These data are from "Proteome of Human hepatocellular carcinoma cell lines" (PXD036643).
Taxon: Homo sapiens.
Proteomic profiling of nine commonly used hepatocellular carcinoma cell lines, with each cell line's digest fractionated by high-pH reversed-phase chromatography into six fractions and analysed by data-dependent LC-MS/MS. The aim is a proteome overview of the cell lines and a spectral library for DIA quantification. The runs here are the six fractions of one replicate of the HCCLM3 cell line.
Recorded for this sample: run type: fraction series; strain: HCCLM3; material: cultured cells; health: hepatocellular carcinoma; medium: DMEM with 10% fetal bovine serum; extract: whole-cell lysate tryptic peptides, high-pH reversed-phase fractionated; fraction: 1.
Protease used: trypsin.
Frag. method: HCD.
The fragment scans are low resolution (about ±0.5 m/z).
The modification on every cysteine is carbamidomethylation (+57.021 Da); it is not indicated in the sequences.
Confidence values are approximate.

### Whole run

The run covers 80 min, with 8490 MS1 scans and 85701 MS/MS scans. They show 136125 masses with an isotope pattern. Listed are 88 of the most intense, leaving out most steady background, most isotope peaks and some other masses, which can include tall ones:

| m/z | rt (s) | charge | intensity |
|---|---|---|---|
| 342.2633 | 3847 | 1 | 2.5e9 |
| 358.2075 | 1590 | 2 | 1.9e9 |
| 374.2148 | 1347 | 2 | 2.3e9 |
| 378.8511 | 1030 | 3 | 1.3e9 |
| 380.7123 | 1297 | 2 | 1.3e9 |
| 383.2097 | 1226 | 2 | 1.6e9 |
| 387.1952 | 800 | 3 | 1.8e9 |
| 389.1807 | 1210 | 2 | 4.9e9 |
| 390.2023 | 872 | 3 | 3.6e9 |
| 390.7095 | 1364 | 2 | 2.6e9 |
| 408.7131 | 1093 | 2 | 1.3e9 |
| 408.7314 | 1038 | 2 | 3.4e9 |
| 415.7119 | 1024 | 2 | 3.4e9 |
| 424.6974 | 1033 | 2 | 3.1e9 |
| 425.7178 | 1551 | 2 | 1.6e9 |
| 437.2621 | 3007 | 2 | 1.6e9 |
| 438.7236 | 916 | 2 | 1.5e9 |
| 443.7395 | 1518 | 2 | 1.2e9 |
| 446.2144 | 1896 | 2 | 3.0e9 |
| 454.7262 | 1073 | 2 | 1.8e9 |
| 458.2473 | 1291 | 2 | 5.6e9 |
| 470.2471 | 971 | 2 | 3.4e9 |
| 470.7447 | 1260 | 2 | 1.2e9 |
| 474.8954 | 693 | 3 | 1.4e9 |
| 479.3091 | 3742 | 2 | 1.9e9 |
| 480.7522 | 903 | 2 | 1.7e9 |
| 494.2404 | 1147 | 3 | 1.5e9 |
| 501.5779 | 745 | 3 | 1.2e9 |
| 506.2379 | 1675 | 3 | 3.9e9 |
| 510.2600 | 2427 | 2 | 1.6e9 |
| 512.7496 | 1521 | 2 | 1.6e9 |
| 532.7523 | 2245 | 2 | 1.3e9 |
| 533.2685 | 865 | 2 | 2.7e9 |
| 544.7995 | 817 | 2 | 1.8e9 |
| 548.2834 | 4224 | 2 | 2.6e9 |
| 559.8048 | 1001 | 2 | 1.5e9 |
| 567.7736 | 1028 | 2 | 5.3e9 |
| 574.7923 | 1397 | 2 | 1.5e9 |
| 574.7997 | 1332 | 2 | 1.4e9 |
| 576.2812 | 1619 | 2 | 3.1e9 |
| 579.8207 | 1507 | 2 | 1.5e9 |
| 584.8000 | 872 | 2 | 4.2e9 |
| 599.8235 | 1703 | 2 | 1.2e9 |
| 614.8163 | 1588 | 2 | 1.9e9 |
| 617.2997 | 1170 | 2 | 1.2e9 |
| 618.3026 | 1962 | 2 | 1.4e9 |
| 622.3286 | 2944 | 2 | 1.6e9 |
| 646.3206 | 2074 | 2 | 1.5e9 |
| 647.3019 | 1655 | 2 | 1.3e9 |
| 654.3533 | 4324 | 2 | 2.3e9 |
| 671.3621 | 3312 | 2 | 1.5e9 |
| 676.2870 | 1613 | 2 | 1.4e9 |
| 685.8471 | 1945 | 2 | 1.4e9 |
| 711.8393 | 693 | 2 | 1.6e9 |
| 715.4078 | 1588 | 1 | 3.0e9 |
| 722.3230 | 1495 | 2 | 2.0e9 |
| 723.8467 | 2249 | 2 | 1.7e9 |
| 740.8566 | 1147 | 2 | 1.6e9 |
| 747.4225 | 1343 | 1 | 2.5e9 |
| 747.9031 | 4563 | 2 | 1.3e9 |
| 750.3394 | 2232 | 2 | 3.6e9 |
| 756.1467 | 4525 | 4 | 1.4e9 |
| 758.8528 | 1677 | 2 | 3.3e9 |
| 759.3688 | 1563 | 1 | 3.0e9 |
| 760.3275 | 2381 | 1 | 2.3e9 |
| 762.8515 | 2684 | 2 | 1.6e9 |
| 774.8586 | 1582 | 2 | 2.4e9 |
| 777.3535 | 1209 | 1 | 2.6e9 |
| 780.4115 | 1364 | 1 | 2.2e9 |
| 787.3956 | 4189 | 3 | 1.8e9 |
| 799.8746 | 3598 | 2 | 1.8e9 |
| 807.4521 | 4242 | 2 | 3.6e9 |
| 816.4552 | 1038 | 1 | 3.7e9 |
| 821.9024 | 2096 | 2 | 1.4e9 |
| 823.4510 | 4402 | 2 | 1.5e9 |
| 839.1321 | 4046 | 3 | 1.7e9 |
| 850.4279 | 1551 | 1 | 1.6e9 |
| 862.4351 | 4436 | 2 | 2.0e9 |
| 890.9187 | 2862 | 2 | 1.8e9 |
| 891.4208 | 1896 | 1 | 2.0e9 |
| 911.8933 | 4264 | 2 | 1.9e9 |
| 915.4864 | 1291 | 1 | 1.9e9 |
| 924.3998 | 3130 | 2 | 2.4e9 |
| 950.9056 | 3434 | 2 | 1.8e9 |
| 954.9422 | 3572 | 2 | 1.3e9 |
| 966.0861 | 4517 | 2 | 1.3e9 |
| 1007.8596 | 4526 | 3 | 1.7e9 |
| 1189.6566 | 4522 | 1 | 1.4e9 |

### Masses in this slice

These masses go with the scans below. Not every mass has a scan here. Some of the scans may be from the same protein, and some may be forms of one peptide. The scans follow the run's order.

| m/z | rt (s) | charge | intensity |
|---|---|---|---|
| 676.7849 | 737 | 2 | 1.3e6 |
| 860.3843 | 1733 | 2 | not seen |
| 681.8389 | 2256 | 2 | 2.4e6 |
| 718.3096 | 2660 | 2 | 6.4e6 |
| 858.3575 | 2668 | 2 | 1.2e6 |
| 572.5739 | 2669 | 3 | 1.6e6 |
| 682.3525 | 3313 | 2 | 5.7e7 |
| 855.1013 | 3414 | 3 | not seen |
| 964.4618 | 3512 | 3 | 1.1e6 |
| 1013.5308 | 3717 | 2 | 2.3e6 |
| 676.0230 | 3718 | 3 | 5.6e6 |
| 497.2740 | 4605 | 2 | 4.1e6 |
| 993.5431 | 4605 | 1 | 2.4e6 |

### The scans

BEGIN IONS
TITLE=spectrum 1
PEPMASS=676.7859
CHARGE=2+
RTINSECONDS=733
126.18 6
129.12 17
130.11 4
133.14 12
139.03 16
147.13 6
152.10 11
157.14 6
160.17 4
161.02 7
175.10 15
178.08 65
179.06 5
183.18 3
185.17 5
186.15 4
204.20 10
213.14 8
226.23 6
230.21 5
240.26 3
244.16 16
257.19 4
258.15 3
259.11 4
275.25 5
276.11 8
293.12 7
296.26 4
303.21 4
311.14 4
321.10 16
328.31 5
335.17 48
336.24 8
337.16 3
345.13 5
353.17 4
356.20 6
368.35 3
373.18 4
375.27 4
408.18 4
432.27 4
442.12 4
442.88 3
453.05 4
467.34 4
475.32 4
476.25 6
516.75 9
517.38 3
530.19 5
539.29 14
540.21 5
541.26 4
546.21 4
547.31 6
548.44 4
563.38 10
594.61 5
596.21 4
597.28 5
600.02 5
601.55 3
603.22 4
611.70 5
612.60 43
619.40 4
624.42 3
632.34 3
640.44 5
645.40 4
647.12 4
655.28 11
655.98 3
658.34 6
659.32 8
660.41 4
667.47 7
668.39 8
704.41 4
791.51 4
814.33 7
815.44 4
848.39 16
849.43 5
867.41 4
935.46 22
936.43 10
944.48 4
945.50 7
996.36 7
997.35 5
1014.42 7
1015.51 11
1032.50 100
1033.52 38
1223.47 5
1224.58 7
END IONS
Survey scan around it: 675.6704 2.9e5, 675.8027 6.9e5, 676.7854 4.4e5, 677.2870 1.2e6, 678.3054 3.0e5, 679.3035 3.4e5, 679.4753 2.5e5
First choice: CCPSGNNSTVTR (99%)
Annotation: 133.14 = a1, 157.14 = y1-18, 175.10 = y1, 259.11 = y2-17, 276.11 = y2, 293.12 = a2, 321.10 = b2, 375.27 = y3, 476.25 = y4, 516.75 = y10(2+), 563.38 = y5, 659.32 = y6-18, 848.39 = y8, 849.43 = y8 13C, 935.46 = y9, 936.43 = y9 13C, 1015.51 = y10-17, 1032.50 = y10, 1033.52 = y10 13C

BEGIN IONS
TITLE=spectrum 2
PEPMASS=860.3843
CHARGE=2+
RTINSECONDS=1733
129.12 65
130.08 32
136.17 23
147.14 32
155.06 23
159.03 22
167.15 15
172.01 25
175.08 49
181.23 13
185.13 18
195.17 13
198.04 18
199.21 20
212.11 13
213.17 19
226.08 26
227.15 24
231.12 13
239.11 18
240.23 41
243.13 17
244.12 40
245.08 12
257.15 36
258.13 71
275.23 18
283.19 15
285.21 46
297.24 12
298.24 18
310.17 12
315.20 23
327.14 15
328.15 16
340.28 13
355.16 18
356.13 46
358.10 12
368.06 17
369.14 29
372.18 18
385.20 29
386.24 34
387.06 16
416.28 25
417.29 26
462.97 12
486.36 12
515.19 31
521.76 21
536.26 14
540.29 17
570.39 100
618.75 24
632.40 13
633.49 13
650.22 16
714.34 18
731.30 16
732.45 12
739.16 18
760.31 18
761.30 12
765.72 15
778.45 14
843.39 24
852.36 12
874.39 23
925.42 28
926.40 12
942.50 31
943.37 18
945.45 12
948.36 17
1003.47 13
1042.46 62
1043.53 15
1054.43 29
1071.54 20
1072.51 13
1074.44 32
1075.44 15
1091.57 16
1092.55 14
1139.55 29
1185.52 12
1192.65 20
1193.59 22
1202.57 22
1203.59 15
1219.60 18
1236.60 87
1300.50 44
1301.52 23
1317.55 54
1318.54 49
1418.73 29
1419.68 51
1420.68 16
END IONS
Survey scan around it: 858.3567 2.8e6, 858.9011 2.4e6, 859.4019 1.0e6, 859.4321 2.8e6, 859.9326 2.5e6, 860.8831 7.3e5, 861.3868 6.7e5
First choice: QDAQDRLDEMDQQK (95%)
Annotation: 129.12 = y1-18, 147.14 = y1, 226.08 = b2-18, 244.12 = b2, 257.15 = y2-18, 275.23 = y2, 297.24 = b3-18, 298.24 = b3-17, 315.20 = b3, 385.20 = y3-18, 540.29 = b5-18, 714.34 = b6, 739.16 = y12(2+), 760.31 = y6-18, 778.45 = y6, 925.42 = b8-17, 926.40 = b8-17 13C, 942.50 = b8, 943.37 = b8 13C, 1054.43 = b9-17, 1071.54 = b9, 1072.51 = b9 13C, 1185.52 = b10-17, 1202.57 = b10, 1203.59 = b10 13C, 1317.55 = b11, 1318.54 = b11 13C

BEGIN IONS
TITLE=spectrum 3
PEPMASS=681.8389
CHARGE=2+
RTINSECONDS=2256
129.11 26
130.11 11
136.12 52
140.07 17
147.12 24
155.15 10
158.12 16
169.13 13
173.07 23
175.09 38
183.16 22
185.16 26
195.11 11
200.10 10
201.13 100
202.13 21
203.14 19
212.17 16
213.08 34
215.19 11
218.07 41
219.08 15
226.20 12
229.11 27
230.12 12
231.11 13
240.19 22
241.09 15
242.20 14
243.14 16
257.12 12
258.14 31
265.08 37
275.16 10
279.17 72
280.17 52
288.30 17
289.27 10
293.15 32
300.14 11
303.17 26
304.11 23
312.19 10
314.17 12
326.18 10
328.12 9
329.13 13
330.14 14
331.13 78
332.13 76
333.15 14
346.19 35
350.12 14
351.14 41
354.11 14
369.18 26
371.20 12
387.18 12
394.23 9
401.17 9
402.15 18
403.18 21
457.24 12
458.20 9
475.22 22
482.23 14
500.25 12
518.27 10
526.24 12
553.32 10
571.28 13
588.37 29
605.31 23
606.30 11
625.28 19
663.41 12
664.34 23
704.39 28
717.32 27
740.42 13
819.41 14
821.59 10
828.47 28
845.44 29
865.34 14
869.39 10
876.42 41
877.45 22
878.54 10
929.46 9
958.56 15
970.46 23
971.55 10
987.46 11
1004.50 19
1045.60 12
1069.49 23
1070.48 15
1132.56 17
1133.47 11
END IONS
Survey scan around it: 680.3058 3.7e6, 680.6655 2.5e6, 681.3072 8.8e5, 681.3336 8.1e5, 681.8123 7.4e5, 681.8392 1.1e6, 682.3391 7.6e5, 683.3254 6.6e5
First choice: ETSSLQELEAQK (99%)
Annotation: 129.11 = y1-18, 147.12 = y1, 213.08 = b2-18, 231.11 = b2, 257.12 = y2-18, 275.16 = y2, 300.14 = b3-18, 328.12 = y3-18, 346.19 = y3, 387.18 = b4-18, 457.24 = y4-18, 475.22 = y4, 500.25 = b5-18, 518.27 = b5, 588.37 = y5, 717.32 = y6, 845.44 = y7, 958.56 = y8, 1045.60 = y9, 1132.56 = y10, 1133.47 = y10 13C

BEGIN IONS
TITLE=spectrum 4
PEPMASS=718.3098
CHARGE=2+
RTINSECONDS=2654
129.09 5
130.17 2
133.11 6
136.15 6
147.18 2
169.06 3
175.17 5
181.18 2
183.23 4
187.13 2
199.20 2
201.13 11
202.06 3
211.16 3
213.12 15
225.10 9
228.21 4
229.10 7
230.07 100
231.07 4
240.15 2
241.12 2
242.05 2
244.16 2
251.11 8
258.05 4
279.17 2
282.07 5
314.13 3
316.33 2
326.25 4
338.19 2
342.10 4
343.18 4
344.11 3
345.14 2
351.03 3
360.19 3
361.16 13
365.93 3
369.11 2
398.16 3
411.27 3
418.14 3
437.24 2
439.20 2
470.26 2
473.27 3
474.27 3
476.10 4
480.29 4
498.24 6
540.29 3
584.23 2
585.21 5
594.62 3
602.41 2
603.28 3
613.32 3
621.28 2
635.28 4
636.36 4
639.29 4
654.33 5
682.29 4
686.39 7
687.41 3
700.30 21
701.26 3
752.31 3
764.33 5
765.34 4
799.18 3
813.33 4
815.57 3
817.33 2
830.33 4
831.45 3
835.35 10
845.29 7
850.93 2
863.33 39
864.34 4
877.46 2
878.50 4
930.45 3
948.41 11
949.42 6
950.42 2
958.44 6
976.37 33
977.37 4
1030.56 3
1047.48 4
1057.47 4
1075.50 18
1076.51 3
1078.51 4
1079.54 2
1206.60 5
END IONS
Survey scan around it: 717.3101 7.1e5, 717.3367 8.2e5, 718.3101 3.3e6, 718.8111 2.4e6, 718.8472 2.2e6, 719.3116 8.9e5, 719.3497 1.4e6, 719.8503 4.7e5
First choice: SHGSESDYIVMPN (99%)
Annotation: 133.11 = y1, 136.15 = Y immonium, 213.12 = y2-17, 225.10 = b2, 230.07 = y2, 282.07 = b3, 361.16 = y3, 369.11 = b4, 470.26 = a5, 480.29 = b5-18, 498.24 = b5, 585.21 = b6, 682.29 = b7-18, 700.30 = b7, 701.26 = b7 13C, 835.35 = a8, 845.29 = b8-18, 863.33 = b8, 864.34 = b8 13C, 948.41 = a9, 958.44 = b9-18, 976.37 = b9, 977.37 = b9 13C, 1057.47 = b10-18, 1075.50 = b10, 1076.51 = b10 13C, 1206.60 = b11

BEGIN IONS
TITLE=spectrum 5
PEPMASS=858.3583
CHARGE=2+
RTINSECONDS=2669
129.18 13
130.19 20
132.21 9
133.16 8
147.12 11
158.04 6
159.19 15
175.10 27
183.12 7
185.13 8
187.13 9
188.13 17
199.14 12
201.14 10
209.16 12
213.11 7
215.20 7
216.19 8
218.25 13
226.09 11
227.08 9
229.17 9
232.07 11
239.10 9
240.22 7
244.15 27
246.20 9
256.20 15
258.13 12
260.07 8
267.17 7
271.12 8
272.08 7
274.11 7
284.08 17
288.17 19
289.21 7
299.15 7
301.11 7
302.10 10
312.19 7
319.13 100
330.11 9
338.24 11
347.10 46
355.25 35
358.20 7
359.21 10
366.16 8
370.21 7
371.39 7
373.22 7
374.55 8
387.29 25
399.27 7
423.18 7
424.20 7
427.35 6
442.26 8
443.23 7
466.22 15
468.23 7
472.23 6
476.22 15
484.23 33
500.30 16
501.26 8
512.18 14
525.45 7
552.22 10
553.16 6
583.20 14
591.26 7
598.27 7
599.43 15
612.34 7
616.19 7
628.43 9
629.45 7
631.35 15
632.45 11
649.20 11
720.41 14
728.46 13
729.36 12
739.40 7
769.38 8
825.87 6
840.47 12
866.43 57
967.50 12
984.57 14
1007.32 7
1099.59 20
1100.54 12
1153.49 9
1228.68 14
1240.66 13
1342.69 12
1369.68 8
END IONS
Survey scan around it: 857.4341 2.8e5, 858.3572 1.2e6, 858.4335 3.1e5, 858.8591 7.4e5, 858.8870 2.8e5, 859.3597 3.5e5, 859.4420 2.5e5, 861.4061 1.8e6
First choice: CWESGDDPWVEHAK (99%)
Annotation: 129.18 = y1-18, 147.12 = y1, 159.19 = W immonium, 201.14 = y2-17, 218.25 = y2, 319.13 = a2, 338.24 = y3-17, 347.10 = b2, 355.25 = y3, 466.22 = y4-18, 476.22 = b3, 484.23 = y4, 583.20 = y5, 769.38 = y6, 866.43 = y7, 1153.49 = y10, 1240.66 = y11, 1369.68 = y12

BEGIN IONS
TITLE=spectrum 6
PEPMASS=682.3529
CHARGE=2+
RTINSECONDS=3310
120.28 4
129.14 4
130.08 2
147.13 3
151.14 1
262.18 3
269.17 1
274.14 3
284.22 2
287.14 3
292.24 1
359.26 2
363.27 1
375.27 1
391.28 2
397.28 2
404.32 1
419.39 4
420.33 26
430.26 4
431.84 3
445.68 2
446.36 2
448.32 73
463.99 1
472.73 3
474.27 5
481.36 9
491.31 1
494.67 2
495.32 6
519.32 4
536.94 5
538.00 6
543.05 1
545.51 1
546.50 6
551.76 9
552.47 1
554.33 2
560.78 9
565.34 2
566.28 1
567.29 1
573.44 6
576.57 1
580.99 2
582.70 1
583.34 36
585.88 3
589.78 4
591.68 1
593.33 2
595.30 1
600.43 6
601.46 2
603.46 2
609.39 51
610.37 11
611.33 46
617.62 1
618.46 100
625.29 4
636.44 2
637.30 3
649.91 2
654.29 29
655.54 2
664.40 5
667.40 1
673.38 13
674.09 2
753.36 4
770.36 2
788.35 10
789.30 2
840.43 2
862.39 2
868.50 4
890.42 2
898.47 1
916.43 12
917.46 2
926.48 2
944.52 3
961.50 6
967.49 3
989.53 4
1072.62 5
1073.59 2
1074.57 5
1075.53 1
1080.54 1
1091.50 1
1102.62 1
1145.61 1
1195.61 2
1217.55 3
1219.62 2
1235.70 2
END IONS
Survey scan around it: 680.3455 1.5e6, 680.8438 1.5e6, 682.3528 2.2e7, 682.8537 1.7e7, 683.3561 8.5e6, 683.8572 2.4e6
First choice: KVM(ox)HLQDVEVK and a sodium ion in place of a proton (+21.982 Da), position not fixed by the fragments (55%) / PRHYRAPSHDK (5%)
Another sequence also explains some of the peaks.
Annotation (top candidate): 129.14 = y1-18, 147.13 = y1, 474.27 = y4, 609.39 = b10(2+) or y10-18(2+), 611.33 = y5, 618.46 = y10(2+), 625.29 = b5, 673.38 = precursor-18(2+), 753.36 = b6, 890.42 = b7, 961.50 = a8

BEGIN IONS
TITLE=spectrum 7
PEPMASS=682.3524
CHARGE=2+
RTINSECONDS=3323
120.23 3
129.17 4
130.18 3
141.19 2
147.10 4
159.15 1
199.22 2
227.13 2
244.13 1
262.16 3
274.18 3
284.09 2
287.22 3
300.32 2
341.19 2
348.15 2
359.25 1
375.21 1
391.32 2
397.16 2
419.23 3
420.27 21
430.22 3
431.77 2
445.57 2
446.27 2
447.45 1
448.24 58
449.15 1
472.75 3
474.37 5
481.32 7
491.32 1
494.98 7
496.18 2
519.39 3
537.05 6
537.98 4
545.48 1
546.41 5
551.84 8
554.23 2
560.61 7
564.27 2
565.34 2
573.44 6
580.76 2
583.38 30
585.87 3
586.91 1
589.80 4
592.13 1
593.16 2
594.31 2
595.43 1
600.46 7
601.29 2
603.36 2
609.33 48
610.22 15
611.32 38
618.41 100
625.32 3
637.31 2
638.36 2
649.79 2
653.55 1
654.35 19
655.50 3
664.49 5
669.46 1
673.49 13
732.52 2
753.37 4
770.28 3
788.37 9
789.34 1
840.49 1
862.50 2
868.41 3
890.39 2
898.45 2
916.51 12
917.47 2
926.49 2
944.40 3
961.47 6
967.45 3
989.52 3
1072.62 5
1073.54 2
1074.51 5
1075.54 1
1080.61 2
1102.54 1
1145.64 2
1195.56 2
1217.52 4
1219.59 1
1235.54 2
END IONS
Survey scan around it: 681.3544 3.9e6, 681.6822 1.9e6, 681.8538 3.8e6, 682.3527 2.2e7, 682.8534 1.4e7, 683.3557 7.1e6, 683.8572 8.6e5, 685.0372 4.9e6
First choice: KVM(ox)HLQDVEVK, carrying a sodium ion in place of a proton (+21.982 Da) at an undetermined site (55%)
Annotation: 129.17 = y1-18, 147.10 = y1, 474.37 = y4, 609.33 = b10(2+) or y10-18(2+), 611.32 = y5, 618.41 = y10(2+), 625.32 = b5, 673.49 = precursor-18(2+), 753.37 = b6, 961.47 = a8

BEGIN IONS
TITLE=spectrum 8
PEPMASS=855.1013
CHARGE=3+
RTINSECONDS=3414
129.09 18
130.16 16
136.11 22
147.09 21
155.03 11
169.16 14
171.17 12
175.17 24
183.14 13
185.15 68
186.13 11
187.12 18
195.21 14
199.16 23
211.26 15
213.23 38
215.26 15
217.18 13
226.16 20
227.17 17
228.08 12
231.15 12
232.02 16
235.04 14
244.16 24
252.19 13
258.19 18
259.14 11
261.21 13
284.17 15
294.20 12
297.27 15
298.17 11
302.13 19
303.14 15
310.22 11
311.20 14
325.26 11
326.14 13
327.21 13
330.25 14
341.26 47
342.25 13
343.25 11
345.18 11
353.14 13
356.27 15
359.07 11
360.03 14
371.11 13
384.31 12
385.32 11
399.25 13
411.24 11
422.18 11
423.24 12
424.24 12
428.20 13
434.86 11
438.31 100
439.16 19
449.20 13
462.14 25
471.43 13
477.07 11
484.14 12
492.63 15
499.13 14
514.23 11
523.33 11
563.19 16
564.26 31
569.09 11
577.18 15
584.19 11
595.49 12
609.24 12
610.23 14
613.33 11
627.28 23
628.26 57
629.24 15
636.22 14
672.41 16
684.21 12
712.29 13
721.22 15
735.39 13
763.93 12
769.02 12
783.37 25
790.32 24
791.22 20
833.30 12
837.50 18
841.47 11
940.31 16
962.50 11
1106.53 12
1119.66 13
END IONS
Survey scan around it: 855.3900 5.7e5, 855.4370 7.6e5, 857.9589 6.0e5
First choice: LVACAQSGHEVTLSNLNLSMPPPK (90%)
Annotation: 129.09 = y1-18, 147.09 = y1, 185.15 = a2, 195.21 = b2-18, 213.23 = b2, 226.16 = y2-18, 244.16 = y2, 284.17 = b3, 341.26 = y3, 438.31 = y4, 439.16 = y4 13C, 627.28 = b12(2+)

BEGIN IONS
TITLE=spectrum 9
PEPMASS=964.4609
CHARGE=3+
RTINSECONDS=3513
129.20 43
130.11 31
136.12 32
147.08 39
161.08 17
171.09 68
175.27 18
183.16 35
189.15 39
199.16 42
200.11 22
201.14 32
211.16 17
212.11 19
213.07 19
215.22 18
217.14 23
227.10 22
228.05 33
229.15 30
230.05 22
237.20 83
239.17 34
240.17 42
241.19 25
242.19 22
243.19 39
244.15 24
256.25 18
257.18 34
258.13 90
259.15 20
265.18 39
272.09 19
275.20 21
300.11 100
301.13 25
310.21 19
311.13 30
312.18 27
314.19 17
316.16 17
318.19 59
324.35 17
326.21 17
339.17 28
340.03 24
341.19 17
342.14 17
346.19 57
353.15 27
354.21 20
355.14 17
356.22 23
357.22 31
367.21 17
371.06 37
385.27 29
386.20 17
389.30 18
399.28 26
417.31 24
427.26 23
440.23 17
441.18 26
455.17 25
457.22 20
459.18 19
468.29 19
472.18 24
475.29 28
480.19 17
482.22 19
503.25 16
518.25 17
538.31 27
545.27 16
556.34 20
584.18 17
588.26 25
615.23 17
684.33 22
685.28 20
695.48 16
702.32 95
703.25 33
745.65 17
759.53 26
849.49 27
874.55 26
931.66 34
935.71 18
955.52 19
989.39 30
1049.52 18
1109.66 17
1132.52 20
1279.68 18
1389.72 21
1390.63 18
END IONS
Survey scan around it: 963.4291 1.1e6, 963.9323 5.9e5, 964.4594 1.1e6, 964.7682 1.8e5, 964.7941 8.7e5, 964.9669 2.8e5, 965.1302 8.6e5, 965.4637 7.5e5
Relative to scan 3, the neutral mass is about 1528.70 Da heavier. The peaks in common include scan 3's y1, y2, y3, y4, y5 and y10.
First choice: TSEVQELQN(deam)DLDRETSSLQELEAQK (60%) / TSEVQELQNDLDRETSSLQ(deam)ELEAQK (10%) / TSEVQELQ(deam)NDLDRETSSLQELEAQK (5%)
Same sequence; the site is what is uncertain.
Annotation (top candidate): 129.20 = y1-18, 147.08 = y1, 161.08 = a2, 171.09 = b2-18, 189.15 = b2, 257.18 = y2-18, 275.20 = y2, 300.11 = b3-18, 318.19 = b3, 346.19 = y3, 399.28 = b4-18, 417.31 = b4, 457.22 = y4-18, 475.29 = y4, 545.27 = b5, 588.26 = y5, 702.32 = y18(3+), 931.66 = y16(2+), 989.39 = y17(2+), 1109.66 = y19(2+), 1132.52 = y10

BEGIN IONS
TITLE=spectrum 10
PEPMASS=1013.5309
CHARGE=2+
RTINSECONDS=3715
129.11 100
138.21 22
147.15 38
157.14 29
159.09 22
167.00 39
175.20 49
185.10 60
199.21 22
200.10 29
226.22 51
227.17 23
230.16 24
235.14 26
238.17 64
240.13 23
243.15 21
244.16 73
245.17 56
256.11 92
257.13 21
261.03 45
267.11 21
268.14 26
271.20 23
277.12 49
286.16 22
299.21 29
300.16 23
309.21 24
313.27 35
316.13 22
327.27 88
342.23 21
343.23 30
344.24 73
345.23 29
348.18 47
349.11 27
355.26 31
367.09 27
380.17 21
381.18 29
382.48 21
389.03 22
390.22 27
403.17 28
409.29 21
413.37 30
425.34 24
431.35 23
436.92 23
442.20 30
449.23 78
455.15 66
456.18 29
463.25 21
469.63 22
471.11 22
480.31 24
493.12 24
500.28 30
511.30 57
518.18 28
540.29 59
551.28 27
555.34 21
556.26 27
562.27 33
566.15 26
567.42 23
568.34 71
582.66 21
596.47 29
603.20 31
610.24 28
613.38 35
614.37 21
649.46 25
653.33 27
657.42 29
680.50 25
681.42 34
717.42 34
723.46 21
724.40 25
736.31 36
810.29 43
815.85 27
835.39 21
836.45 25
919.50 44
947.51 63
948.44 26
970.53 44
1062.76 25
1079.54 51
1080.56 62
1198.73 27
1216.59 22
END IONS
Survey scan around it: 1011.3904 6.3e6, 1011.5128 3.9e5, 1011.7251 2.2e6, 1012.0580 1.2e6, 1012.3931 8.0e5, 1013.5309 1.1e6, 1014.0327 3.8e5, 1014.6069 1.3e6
First choice: PSAAQLLEHPFVSSITSNK (99%)
Annotation: 129.11 = y1-18, 147.15 = y1, 157.14 = a2, 167.00 = b2-18, 185.10 = b2, 238.17 = b3-18, 243.15 = y2-18, 256.11 = b3, 261.03 = y2, 299.21 = a4, 309.21 = b4-18, 327.27 = b4, 348.18 = y3, 449.23 = y4, 455.15 = b5, 540.29 = y10(2+) or a6, 551.28 = b6-17, 562.27 = y5, 568.34 = b6, 649.46 = y6, 653.33 = a7, 681.42 = b7, 736.31 = y7, 810.29 = b8, 835.39 = y8, 947.51 = b9, 948.44 = b9 13C, 1079.54 = y10, 1216.59 = y11

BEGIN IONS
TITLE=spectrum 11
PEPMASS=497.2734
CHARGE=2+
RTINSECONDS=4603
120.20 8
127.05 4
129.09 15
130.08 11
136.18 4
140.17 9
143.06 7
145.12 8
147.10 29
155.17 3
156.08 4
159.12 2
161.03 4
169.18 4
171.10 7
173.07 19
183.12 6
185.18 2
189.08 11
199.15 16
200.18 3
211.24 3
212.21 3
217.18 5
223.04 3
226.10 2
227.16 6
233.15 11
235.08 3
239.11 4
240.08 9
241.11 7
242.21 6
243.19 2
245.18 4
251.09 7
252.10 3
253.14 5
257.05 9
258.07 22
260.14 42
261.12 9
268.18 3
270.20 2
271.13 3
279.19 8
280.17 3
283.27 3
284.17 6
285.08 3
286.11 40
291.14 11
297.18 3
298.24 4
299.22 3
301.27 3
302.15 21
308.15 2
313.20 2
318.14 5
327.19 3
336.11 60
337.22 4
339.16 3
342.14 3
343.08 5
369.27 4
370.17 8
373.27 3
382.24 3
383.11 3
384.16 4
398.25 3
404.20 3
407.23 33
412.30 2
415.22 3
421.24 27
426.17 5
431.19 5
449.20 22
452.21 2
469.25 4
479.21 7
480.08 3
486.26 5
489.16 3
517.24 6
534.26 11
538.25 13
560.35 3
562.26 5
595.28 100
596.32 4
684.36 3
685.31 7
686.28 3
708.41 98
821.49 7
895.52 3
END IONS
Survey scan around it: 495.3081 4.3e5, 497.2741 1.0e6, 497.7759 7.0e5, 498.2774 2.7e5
First choice: DGLLGMFLK (99%)
Annotation: 129.09 = y1-18, 145.12 = a2, 147.10 = y1, 173.07 = b2, 258.07 = a3, 260.14 = y2, 268.18 = b3-18, 286.11 = b3, 407.23 = y3, 538.25 = y4, 595.28 = y5, 596.32 = y5 13C, 708.41 = y6, 821.49 = y7

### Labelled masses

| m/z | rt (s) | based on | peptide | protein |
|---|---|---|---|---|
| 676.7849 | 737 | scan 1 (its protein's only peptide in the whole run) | CCPSGNNSTVTR | SERINC1 (rests on one peptide) |
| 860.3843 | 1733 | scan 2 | QDAQDRLDEMDQQK | EPS15L1 |
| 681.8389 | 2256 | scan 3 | ETSSLQELEAQK | EPS15L1 |
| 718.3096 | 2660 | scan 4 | SHGSESDYIVMPN | SCARB1 |
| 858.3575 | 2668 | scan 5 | CWESGDDPWVEHAK | BIRC2 |
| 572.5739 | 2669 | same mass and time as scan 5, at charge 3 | CWESGDDPWVEHAK | BIRC2 |
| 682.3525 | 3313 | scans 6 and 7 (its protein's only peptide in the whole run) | KVM(ox)HLQDVEVK, carrying a sodium ion in place of a proton (+21.982 Da) at an undetermined site (uncertain) | TRIM4, if the peptide is right (rests on one peptide) |
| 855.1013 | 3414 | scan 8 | LVACAQSGHEVTLSNLNLSMPPPK | EPS15L1 |
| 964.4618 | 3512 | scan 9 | TSEVQELQN(deam)DLDRETSSLQELEAQK (uncertain) | EPS15L1, if the peptide is right |
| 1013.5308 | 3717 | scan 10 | PSAAQLLEHPFVSSITSNK | STK10 |
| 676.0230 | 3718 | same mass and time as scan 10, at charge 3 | PSAAQLLEHPFVSSITSNK | STK10 |
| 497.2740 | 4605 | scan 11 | DGLLGMFLK | EMC1 |
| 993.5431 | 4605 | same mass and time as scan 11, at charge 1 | DGLLGMFLK | EMC1 |

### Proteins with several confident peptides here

- Scans 2, 3 and 8: 3 peptides of Epidermal growth factor receptor substrate 15-like 1 (EPS15L1, Q9UBC2). These scans cover residues 79-102 and 431-456 of its 864 residues. Scan 9 may belong here too.